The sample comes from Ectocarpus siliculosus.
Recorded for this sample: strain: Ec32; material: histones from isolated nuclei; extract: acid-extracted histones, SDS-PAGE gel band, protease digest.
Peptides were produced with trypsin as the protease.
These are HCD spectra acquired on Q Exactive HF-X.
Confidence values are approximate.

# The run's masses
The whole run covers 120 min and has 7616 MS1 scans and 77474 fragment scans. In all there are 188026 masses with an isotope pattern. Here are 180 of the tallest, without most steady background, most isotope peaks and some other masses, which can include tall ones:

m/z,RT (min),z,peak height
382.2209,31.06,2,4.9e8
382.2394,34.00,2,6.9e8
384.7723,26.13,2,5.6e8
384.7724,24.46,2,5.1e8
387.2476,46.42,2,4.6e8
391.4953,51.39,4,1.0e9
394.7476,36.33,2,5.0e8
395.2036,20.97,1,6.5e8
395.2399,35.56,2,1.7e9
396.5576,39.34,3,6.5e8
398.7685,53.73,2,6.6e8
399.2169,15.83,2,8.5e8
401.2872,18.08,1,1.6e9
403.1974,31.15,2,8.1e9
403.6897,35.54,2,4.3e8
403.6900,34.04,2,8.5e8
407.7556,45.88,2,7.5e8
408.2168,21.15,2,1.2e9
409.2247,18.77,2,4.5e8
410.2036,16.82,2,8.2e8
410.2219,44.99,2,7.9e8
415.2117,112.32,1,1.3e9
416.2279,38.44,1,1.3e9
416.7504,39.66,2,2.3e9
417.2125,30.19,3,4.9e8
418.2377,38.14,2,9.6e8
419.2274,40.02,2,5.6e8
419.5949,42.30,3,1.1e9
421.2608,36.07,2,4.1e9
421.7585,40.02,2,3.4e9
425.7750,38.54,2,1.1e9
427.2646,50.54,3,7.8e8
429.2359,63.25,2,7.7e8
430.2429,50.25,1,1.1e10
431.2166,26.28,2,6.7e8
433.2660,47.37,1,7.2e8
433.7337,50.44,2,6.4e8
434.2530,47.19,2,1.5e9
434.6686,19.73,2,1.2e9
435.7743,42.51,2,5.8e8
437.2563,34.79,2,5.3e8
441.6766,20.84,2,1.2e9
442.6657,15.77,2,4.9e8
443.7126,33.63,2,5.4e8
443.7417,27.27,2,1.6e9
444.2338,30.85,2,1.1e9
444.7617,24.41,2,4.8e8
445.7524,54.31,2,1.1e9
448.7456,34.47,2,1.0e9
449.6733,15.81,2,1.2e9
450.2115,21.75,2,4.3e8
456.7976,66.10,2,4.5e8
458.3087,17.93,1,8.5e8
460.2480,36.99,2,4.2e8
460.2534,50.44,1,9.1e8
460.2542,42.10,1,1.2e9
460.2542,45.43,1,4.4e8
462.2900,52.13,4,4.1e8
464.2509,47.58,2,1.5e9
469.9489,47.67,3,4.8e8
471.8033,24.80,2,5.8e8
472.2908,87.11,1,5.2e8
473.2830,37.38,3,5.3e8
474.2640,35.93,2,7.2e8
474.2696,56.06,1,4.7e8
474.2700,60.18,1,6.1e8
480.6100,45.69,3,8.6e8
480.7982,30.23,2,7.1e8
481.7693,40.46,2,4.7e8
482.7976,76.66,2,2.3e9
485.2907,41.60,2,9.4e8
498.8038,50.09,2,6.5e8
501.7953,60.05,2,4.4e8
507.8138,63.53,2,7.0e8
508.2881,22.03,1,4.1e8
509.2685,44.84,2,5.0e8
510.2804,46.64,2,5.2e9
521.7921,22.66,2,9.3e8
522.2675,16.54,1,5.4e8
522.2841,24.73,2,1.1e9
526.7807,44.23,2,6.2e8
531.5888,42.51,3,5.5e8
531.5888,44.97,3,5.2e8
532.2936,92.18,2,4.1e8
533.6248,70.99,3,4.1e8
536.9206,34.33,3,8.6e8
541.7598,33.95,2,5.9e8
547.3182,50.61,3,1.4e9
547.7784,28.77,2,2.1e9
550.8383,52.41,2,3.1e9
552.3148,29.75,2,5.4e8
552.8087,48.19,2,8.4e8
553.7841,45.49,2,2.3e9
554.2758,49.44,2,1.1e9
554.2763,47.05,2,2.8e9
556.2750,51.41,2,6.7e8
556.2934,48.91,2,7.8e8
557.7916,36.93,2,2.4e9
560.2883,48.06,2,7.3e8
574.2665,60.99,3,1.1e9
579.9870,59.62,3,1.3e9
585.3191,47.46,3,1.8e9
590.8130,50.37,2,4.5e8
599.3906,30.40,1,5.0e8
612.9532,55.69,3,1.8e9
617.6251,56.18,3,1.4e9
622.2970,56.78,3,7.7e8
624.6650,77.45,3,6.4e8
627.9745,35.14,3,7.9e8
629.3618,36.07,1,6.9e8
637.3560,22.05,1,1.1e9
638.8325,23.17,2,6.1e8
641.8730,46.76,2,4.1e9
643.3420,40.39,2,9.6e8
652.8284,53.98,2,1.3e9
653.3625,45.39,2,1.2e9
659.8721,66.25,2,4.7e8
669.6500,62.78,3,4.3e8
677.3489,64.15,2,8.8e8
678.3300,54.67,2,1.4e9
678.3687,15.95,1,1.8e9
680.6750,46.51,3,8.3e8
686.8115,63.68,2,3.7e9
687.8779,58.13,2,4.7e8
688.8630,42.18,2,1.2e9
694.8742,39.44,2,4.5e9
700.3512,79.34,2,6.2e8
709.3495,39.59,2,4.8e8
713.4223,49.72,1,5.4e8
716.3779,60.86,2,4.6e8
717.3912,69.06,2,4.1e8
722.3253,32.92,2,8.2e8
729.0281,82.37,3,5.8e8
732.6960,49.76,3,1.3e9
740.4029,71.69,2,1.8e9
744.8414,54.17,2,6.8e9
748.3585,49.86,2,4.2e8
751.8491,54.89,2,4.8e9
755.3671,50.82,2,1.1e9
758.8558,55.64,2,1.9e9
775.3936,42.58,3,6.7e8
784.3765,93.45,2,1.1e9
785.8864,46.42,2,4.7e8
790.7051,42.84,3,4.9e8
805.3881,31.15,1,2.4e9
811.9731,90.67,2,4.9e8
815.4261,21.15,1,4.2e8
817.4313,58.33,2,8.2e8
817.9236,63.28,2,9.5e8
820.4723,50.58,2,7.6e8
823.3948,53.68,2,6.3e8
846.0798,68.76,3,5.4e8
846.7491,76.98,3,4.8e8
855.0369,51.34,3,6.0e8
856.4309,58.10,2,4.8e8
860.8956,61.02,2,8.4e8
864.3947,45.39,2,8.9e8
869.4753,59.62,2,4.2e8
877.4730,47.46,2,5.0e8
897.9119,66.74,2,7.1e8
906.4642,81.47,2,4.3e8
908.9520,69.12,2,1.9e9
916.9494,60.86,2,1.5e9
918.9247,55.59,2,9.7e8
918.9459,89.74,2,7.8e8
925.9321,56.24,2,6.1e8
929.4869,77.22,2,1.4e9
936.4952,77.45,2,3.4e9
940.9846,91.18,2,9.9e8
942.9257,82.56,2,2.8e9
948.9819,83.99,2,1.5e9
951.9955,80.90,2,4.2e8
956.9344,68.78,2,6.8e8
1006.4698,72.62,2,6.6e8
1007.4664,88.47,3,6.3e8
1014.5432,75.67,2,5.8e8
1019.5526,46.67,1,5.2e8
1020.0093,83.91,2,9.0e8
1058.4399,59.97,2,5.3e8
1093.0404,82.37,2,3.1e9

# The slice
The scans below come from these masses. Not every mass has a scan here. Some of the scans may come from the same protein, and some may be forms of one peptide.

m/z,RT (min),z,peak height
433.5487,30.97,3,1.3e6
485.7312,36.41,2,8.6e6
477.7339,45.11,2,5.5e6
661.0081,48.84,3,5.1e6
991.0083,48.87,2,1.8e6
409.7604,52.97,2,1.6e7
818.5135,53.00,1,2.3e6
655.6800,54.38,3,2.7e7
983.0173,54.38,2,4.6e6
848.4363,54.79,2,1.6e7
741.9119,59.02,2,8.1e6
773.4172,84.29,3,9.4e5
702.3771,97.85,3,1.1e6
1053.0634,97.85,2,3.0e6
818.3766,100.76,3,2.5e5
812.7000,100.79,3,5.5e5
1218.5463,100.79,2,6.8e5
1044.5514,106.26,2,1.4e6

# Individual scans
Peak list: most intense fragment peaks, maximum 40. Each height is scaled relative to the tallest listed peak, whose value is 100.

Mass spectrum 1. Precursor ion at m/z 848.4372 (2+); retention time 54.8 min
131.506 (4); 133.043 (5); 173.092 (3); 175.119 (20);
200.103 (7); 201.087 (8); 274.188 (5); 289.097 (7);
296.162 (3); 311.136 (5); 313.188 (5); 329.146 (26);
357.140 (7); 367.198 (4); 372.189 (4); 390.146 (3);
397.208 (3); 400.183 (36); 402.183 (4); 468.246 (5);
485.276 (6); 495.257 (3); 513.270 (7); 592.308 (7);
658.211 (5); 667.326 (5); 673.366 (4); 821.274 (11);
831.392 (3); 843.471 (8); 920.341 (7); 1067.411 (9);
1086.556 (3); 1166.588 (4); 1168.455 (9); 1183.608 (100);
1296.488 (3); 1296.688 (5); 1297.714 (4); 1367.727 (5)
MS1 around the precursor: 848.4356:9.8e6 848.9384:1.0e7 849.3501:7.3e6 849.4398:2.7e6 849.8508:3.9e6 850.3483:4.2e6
Possible peptides:
  AEQALPNEGIQQLER | 99%
Peak assignments: y10 at 1183.61 | b4 at 400.18 | b3 at 329.15 | y1 at 175.12 | b2 at 201.09 | y7 at 843.47 | b5 at 513.27 | QA internal at 200.10 | y10++ at 592.31 | a5 at 485.28 | b3-H2O at 311.14 | QAL internal at 313.19 | y11 at 1296.69 | y12 at 1367.73 | y10-NH3 at 1166.59 | y5 at 673.37 | a4 at 372.19 | y9 at 1086.56 | b5-H2O at 495.26 | a2 at 173.09

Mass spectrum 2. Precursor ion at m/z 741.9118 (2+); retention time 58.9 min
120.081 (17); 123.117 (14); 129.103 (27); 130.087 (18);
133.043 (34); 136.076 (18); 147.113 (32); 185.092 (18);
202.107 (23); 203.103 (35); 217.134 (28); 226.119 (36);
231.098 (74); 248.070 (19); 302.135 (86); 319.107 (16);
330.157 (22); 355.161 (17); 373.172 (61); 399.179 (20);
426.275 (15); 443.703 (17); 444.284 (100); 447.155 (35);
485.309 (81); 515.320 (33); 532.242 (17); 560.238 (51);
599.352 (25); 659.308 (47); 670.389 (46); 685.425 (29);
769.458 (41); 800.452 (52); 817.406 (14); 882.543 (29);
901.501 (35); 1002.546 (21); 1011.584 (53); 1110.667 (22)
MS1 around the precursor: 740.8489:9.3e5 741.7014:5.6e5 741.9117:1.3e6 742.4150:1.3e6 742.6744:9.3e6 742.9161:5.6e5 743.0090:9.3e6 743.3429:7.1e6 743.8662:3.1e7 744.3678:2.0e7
Possible peptides:
  TEAAVELVANPQLK | 99%
Peak assignments: b3 at 302.14 | y4 at 485.31 | b2 at 231.10 | b4 at 373.17 | y9 at 1011.58 | y6 at 670.39 | y7 at 769.46 | PQ internal at 226.12 | a2 at 203.10 | y1 at 147.11 | y8 at 882.54 | y1-H2O at 129.10 | y5 at 599.35 | y1-NH3 at 130.09 | b4-H2O at 355.16

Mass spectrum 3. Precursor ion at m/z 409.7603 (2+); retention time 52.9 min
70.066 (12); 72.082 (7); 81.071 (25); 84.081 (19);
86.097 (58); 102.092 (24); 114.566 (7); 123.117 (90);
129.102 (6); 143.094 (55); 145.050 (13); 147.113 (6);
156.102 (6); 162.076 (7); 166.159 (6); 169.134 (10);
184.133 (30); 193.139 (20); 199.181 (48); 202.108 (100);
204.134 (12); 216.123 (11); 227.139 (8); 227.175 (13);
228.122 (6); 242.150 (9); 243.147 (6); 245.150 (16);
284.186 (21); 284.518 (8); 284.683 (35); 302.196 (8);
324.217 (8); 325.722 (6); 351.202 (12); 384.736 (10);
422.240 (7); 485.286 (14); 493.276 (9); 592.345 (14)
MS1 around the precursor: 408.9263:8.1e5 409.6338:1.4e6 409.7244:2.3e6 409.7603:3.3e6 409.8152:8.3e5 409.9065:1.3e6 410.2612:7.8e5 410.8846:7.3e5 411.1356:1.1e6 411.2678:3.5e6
Possible peptides:
  LIVAAFGK | 95%
Peak assignments: L/I immonium at 86.10 | a2 at 199.18 | K-NH3 immonium at 84.08 | y6 at 592.35 | b2 at 227.18 | y2 at 204.13 | y3 at 351.20 | y5 at 493.28 | VAA internal at 242.15 | V immonium at 72.08 | y4 at 422.24 | y1-H2O at 129.10 | y1 at 147.11

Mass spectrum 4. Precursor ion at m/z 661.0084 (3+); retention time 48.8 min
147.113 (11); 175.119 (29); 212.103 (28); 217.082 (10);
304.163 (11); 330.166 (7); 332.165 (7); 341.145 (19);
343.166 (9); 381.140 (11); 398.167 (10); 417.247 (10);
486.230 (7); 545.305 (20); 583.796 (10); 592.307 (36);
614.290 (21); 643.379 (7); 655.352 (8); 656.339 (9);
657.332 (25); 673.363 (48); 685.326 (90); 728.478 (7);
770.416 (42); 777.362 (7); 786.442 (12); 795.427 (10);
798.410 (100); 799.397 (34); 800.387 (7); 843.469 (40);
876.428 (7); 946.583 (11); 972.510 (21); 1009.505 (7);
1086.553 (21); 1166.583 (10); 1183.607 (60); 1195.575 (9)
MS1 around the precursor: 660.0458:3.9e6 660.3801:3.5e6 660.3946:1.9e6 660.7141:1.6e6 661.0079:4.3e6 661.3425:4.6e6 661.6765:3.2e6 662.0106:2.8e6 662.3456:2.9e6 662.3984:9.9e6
Compared with scan 1, this peptide measures about 285.14 Da heavier. The peaks in common include scan 1's y1, y5, y7, y9, y10 and y10++. Shifted by that mass: that scan's b2 to 486.23 (b4 here), b3 to 614.29 (b5 here), b4 to 685.33 (b6 here), b5 to 798.41 (b7 here).
Possible peptides:
  ERAEQALPNEGIQQLER | 99%
Peak assignments: b7 at 798.41 | b6 at 685.33 | y10 at 1183.61 | y5 at 673.36 | a7 at 770.42 | y7 at 843.47 | y10++ at 592.31 | y1 at 175.12 | PN internal at 212.10 | a6 at 657.33 | y9 at 1086.55 | b5 at 614.29 | y8 at 972.51 | y4 at 545.31 | PNE internal at 341.15 | y6 at 786.44 | y2 at 304.16 | y3 at 417.25 | y10-NH3++ at 583.80 | y10-NH3 at 1166.58 | PNEG internal at 398.17 | y5-NH3 at 656.34 | b11 at 1195.58 | b6++ at 343.17 | y5-H2O at 655.35 | b4 at 486.23 | b9 at 1009.51

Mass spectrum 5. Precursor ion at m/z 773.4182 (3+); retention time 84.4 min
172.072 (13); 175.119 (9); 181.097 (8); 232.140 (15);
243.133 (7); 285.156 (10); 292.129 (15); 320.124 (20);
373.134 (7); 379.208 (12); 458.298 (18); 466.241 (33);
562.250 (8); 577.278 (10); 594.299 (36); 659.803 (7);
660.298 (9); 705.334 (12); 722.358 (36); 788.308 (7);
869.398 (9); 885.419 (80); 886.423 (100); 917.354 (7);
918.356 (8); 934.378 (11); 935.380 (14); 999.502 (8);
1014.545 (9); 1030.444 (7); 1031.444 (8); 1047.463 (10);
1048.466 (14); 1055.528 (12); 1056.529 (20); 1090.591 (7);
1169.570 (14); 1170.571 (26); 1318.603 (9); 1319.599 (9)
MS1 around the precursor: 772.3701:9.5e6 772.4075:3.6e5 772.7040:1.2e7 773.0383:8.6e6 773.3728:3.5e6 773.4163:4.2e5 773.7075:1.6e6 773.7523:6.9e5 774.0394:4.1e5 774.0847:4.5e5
Possible peptides:
  GRQFPVTVELTADDLAFPLTK | 60%
  something unlisted | 40%
Peak assignments: y4 at 458.30 | b9 at 1014.55 | y10 at 1090.59

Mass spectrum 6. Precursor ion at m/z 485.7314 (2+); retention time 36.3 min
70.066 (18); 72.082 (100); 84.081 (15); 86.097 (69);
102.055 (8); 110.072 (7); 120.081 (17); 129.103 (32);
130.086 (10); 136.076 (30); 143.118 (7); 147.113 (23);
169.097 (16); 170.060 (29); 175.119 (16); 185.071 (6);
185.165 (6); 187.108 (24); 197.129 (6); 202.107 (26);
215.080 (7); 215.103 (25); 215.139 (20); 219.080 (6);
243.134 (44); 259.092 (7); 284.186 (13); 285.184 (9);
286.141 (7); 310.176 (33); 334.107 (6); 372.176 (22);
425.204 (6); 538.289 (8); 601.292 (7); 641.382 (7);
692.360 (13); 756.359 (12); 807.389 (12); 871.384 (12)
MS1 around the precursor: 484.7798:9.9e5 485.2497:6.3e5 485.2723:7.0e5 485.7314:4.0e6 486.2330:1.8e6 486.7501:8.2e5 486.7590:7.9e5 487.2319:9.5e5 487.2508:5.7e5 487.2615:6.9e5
Possible peptides:
  VDAM(ox)LDYK | 99%
Peak assignments: V immonium at 72.08 | L/I immonium at 86.10 | y2 at 310.18 | y1-H2O at 129.10 | Y immonium at 136.08 | b2 at 215.10 | a2 at 187.11 | y1 at 147.11 | K-NH3 immonium at 84.08 | y6-CH4SO at 692.36 | y7 at 871.38 | y7-CH4SO at 807.39 | y6 at 756.36 | y1-NH3 at 130.09 | y4 at 538.29 | b3 at 286.14 | AM(ox) internal at 219.08 | y3 at 425.20 | DAM(ox) internal at 334.11

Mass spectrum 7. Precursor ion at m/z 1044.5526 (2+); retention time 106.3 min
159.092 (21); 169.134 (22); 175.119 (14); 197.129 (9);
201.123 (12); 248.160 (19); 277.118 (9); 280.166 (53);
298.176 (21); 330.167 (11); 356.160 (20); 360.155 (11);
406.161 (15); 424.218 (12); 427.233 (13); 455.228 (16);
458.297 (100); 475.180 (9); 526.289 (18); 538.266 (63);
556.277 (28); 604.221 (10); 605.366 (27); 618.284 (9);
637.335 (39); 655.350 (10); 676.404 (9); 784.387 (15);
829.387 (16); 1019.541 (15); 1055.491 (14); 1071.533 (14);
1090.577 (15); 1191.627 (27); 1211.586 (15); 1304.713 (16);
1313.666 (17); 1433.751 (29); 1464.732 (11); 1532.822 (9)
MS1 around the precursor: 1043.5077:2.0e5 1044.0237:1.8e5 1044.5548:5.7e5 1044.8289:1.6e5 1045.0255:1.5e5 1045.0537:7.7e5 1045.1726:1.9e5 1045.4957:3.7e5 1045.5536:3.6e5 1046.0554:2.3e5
Possible peptides:
  (pyro)-QFPVTVELTADDLAFPLTK | 99%
Peak assignments: y4 at 458.30 | b5-H2O at 538.27 | PVT-H2O internal at 280.17 | b6-H2O at 637.34 | y13 at 1433.75 | b5 at 556.28 | y11 at 1191.63 | y5 at 605.37 | PV-CO internal at 169.13 | PVT internal at 298.18 | b3 at 356.16 | y2 at 248.16 | PVTVE internal at 526.29 | b4 at 455.23 | y12 at 1304.71 | y9 at 1019.54 | y10 at 1090.58 | b7 at 784.39 | a4 at 427.23 | VT internal at 201.12 | TVE internal at 330.17 | b6 at 655.35 | y6 at 676.40 | PV internal at 197.13 | y14 at 1532.82

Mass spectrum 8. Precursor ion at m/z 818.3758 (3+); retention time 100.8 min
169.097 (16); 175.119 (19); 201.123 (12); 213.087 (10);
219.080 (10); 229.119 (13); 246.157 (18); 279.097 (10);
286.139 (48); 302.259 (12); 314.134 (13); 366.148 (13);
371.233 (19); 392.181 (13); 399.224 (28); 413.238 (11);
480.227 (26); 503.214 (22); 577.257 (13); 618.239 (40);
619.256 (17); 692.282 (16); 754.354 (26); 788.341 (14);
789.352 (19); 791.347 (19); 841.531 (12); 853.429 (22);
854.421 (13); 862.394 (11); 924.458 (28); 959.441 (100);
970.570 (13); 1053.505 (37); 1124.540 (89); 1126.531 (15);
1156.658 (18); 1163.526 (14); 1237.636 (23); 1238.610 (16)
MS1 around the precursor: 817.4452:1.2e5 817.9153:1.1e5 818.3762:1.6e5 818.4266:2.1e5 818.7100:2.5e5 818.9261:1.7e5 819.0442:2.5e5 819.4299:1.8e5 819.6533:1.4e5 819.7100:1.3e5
Possible peptides:
  QDLYDLGAPDTTGFPAVDTDDAR | 90%
Peak assignments: y9 at 959.44 | DLG internal at 286.14 | b5-NH3 at 618.24 | y9++ at 480.23 | b4-NH3 at 503.21 | y1 at 175.12 | y15++ at 789.35 | y7 at 791.35 | y2 at 246.16 | y6 at 692.28 | y11 at 1163.53 | b7-NH3 at 788.34 | y5 at 577.26 | DLY internal at 392.18 | PDT internal at 314.13 | y8 at 862.39

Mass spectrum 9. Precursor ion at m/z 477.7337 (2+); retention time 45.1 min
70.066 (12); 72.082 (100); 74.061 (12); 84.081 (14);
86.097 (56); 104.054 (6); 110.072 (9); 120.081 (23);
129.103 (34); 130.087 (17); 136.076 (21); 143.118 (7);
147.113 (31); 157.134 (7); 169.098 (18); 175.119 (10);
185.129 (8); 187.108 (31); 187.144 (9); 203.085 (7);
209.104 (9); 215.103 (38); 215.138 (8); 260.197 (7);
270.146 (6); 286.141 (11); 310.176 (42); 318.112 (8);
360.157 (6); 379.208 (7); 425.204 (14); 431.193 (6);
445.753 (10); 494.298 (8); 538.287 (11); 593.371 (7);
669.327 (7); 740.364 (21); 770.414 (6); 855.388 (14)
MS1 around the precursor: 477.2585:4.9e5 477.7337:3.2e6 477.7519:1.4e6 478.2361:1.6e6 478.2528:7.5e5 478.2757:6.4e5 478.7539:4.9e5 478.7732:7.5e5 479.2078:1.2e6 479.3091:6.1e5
Relative to scan 6, this peptide measures about 16.00 Da lighter. Shared peaks include that scan's b2, b3, y1, y2, y3 and y4. Moved by the same mass: that scan's y6 to 740.36, y7 to 855.39.
Possible peptides:
  VDAMLDYK | 99%
Peak assignments: V immonium at 72.08 | L/I immonium at 86.10 | y2 at 310.18 | b2 at 215.10 | y1-H2O at 129.10 | y1 at 147.11 | a2 at 187.11 | Y immonium at 136.08 | y6 at 740.36 | y1-NH3 at 130.09 | K-NH3 immonium at 84.08 | y3 at 425.20 | y7 at 855.39 | y4 at 538.29 | b3 at 286.14 | DAM internal at 318.11 | y5 at 669.33 | AM internal at 203.09 | DAML internal at 431.19 | M immonium at 104.05 | MLD internal at 360.16

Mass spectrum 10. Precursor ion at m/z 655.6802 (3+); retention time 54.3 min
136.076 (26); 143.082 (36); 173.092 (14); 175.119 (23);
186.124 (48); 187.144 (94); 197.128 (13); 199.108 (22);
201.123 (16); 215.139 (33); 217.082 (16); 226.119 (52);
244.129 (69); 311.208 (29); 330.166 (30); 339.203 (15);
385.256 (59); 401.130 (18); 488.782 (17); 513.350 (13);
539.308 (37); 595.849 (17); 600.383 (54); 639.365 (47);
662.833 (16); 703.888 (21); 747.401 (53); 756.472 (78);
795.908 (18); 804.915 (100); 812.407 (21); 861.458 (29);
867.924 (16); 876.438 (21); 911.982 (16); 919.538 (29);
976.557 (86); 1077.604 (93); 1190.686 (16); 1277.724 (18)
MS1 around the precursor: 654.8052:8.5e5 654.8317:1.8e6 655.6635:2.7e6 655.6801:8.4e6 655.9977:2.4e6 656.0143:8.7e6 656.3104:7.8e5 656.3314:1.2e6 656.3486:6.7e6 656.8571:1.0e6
Possible peptides:
  AATLDSESLTGYGVSKPLR | 99%
Peak assignments: y15++ at 804.92 | TL-CO internal at 187.14 | y10 at 1077.60 | y9 at 976.56 | y7 at 756.47 | b3 at 244.13 | y3 at 385.26 | y5 at 600.38 | y14++ at 747.40 | b3-H2O at 226.12 | y12++ at 639.37 | y10++ at 539.31 | b2 at 143.08 | TL internal at 215.14 | TLD internal at 330.17 | y16++ at 861.46 | y8 at 919.54 | Y immonium at 136.08 | y1 at 175.12 | y13++ at 703.89 | y15-H2O++ at 795.91 | y12 at 1277.72 | y11++ at 595.85 | y9++ at 488.78 | SL internal at 201.12 | y17++ at 911.98 | y11 at 1190.69 | SE internal at 217.08 | b4-H2O at 339.20 | AT internal at 173.09 | TL-H2O internal at 197.13 | y4 at 513.35

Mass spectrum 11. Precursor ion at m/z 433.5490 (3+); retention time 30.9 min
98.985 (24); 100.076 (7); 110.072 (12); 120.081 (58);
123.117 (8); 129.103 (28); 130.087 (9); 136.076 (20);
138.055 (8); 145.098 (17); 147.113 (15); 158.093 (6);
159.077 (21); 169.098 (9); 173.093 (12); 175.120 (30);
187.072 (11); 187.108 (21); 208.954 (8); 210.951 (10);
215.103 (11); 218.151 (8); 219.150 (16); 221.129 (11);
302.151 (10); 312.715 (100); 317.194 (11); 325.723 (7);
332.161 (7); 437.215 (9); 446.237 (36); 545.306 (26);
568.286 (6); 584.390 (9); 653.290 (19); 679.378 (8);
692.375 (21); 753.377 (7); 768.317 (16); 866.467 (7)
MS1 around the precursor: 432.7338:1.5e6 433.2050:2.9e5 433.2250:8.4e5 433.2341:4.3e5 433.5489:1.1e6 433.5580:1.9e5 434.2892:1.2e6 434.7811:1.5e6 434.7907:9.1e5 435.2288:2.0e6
Relative to scan 6, this peptide measures about 328.18 Da heavier. Recurring here: scan 6's b2 and y1. Moved by the same mass: scan 6's y3 to 753.38 (y6 here), y4 to 866.47 (y7 here).
Possible peptides:
  VDAM(ox)LDYKEAK | 90%
Peak assignments: y1-H2O at 129.10 | a2 at 187.11 | Y immonium at 136.08 | y1 at 147.11 | b2 at 215.10 | y1-NH3 at 130.09 | y2 at 218.15 | y7 at 866.47 | y6 at 753.38

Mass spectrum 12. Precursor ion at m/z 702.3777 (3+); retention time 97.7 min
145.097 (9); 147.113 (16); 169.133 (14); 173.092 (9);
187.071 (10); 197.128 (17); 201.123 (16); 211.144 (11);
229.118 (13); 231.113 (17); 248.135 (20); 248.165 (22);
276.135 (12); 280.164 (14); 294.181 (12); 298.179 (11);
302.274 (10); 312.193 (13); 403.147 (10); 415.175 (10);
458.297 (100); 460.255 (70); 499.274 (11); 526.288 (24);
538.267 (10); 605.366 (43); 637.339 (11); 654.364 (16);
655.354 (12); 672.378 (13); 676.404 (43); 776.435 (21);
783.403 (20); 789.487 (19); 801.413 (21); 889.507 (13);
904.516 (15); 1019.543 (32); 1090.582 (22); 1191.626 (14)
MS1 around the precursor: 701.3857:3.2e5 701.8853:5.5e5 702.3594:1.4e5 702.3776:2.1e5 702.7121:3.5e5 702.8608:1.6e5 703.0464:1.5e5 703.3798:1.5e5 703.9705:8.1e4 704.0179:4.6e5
Relative to scan 7, the neutral mass is about 17.02 Da heavier. Shared peaks include that scan's y4, y5, y6, y9, y10 and y11. Shifted by that mass: scan 7's b6 to 672.38, b7 to 801.41.
Possible peptides:
  QFPVTVELTADDLAFPLTK | 99%
Peak assignments: y4 at 458.30 | y6 at 676.40 | y5 at 605.37 | y9 at 1019.54 | PVTVE internal at 526.29 | y10 at 1090.58 | b7 at 801.41 | b7-H2O at 783.40 | y7 at 789.49 | PV internal at 197.13 | b6-H2O at 654.36 | VT internal at 201.12 | y1 at 147.11 | y8 at 904.52 | y11 at 1191.63 | PVT-H2O internal at 280.16 | PV-CO internal at 169.13 | VE internal at 229.12 | b6 at 672.38 | PLT internal at 312.19 | b2 at 276.14 | y5-H2O++ at 294.18 | PVT internal at 298.18 | PL internal at 211.14 | AD internal at 187.07 | TADD internal at 403.15 | TA internal at 173.09 | TA-CO internal at 145.10

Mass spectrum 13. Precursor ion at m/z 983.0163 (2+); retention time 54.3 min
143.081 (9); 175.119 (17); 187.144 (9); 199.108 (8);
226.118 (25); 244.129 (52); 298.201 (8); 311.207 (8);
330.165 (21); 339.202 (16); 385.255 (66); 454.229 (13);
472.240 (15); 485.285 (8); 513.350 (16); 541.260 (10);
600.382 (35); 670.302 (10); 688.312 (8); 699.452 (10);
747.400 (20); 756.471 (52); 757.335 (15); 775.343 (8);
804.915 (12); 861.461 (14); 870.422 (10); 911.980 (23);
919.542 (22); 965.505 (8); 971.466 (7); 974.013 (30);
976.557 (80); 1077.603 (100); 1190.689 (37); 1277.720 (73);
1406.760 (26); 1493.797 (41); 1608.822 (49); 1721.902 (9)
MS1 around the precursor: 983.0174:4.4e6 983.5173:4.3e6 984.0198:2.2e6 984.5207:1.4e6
The same neutral mass as scan 10, at another charge and at about the same time. The peaks in common include scan 10's y9, y10, y11, y12, y14++, y15++, y16++ and y17++.
Possible peptides:
  AATLDSESLTGYGVSKPLR | 99%
Peak assignments: y10 at 1077.60 | y9 at 976.56 | y12 at 1277.72 | y3 at 385.26 | b3 at 244.13 | y7 at 756.47 | y15 at 1608.82 | y14 at 1493.80 | y11 at 1190.69 | y5 at 600.38 | precursor-H2O++ at 974.01 | y13 at 1406.76 | b3-H2O at 226.12 | y17++ at 911.98 | y8 at 919.54 | TLD internal at 330.17 | y14++ at 747.40 | y1 at 175.12 | b4-H2O at 339.20 | y4 at 513.35 | b8-H2O at 757.34 | b5 at 472.24 | y16++ at 861.46 | b5-H2O at 454.23 | y15++ at 804.92 | b7-H2O at 670.30 | b6-H2O at 541.26 | b9-H2O at 870.42 | y6 at 699.45 | b2 at 143.08 | y16 at 1721.90 | b8 at 775.34 | b7 at 688.31 | b10-H2O at 971.47

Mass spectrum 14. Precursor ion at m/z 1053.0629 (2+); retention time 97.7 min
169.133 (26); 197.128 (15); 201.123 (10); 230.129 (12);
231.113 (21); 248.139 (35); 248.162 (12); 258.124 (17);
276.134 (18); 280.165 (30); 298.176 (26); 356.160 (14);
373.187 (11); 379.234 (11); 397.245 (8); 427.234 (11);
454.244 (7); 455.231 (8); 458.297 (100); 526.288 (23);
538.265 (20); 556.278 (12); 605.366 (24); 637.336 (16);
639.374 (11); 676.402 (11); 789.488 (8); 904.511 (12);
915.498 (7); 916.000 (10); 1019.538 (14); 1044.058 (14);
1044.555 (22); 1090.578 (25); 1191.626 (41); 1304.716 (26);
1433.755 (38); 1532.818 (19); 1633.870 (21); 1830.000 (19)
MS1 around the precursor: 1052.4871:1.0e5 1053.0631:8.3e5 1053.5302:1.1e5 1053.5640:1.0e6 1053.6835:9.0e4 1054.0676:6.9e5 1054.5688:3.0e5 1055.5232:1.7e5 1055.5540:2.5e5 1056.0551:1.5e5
The same neutral mass as scan 12, in a different charge state and at about the same time. The peaks in common include scan 12's y4, y5, y6, y7, y8, y9, y10 and y11.
Possible peptides:
  QFPVTVELTADDLAFPLTK | 99%
Peak assignments: y4 at 458.30 | y11 at 1191.63 | y13 at 1433.76 | a2 at 248.14 | PVT-H2O internal at 280.17 | PV-CO internal at 169.13 | y12 at 1304.72 | PVT internal at 298.18 | y10 at 1090.58 | y5 at 605.37 | PVTVE internal at 526.29 | precursor-NH3++ at 1044.56 | y15 at 1633.87 | y17 at 1830.00 | y14 at 1532.82 | b2 at 276.13 | b2-H2O at 258.12 | PV internal at 197.13 | y9 at 1019.54 | precursor-H2O++ at 1044.06 | b3-NH3 at 356.16 | b5-NH3 at 556.28 | y8 at 904.51 | y2 at 248.16 | b3 at 373.19 | PVTVEL internal at 639.37 | y6 at 676.40 | y17++ isotope at 916.00 | VT internal at 201.12 | y7 at 789.49 | PVTV internal at 397.25 | b4-NH3 at 455.23 | b4-H2O at 454.24 | y17++ at 915.50

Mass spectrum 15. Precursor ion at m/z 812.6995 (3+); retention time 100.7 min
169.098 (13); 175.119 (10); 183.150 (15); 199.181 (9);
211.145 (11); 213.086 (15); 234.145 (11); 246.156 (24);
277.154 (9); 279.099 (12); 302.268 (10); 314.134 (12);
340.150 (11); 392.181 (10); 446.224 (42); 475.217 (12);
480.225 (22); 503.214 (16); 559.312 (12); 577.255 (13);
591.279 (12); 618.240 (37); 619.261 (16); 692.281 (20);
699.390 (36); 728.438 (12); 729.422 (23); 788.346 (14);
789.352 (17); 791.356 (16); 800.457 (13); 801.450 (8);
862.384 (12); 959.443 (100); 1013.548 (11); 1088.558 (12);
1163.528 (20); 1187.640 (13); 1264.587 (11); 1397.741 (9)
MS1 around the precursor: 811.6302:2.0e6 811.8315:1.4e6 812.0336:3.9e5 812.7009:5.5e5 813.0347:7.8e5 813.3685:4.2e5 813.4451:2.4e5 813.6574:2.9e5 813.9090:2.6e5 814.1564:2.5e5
Against scan 8, this peptide measures about 17.03 Da lighter. The peaks in common include that scan's y5, y6, y7, y8, y9, y9++, y11 and y15++.
Possible peptides:
  (pyro)-QDLYDLGAPDTTGFPAVDTDDAR | 99%
Peak assignments: y9 at 959.44 | b5 at 618.24 | y2 at 246.16 | y9++ at 480.23 | y11 at 1163.53 | y6 at 692.28 | y15++ at 789.35 | y7 at 791.36 | b4 at 503.21 | PD internal at 213.09 | b7 at 788.35 | y5 at 577.26 | AP internal at 169.10 | y8 at 862.38 | YD internal at 279.10 | PDT internal at 314.13 | a4 at 475.22 | y12 at 1264.59 | b3 at 340.15 | y1 at 175.12 | DLY internal at 392.18 | LY internal at 277.15

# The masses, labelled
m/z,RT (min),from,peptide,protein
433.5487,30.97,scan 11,VDAM(ox)LDYKEAK,Uncharacterized protein (D8LM09)
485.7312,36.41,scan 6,VDAM(ox)LDYK,Uncharacterized protein (D8LM09)
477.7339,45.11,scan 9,VDAMLDYK,Uncharacterized protein (D8LM09)
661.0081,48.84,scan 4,ERAEQALPNEGIQQLER,Uncharacterized protein (D8LM09)
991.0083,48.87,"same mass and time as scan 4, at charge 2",ERAEQALPNEGIQQLER,Uncharacterized protein (D8LM09)
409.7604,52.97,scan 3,LIVAAFGK,Uncharacterized protein (D8LM09)
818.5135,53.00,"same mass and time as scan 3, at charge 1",LIVAAFGK,Uncharacterized protein (D8LM09)
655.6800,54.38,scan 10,AATLDSESLTGYGVSKPLR,Uncharacterized protein (D8LM09)
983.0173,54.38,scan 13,AATLDSESLTGYGVSKPLR,Uncharacterized protein (D8LM09)
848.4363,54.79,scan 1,AEQALPNEGIQQLER,Uncharacterized protein (D8LM09)
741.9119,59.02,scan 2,TEAAVELVANPQLK,Uncharacterized protein (D8LM09)
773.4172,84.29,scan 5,GRQFPVTVELTADDLAFPLTK (uncertain),"Uncharacterized protein (D8LM09), if the peptide is right"
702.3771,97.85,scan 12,QFPVTVELTADDLAFPLTK,Uncharacterized protein (D8LM09)
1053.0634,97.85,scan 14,QFPVTVELTADDLAFPLTK,Uncharacterized protein (D8LM09)
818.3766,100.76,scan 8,QDLYDLGAPDTTGFPAVDTDDAR,Uncharacterized protein (D8LM09)
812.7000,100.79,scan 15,(pyro)-QDLYDLGAPDTTGFPAVDTDDAR,Uncharacterized protein (D8LM09)
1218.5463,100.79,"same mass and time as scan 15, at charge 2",(pyro)-QDLYDLGAPDTTGFPAVDTDDAR,Uncharacterized protein (D8LM09)
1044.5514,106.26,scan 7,(pyro)-QFPVTVELTADDLAFPLTK,Uncharacterized protein (D8LM09)

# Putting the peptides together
- Scans 1, 2, 3, 4, 6, 7, 8, 9, 10, 11, 12, 13, 14 and 15: 9 peptides of Uncharacterized protein (Esi_0038_0115, D8LM09). These scans cover residues 141-171, 187-205, 230-248 and 256-297 of its 309 residues. Scan 5 may belong here too.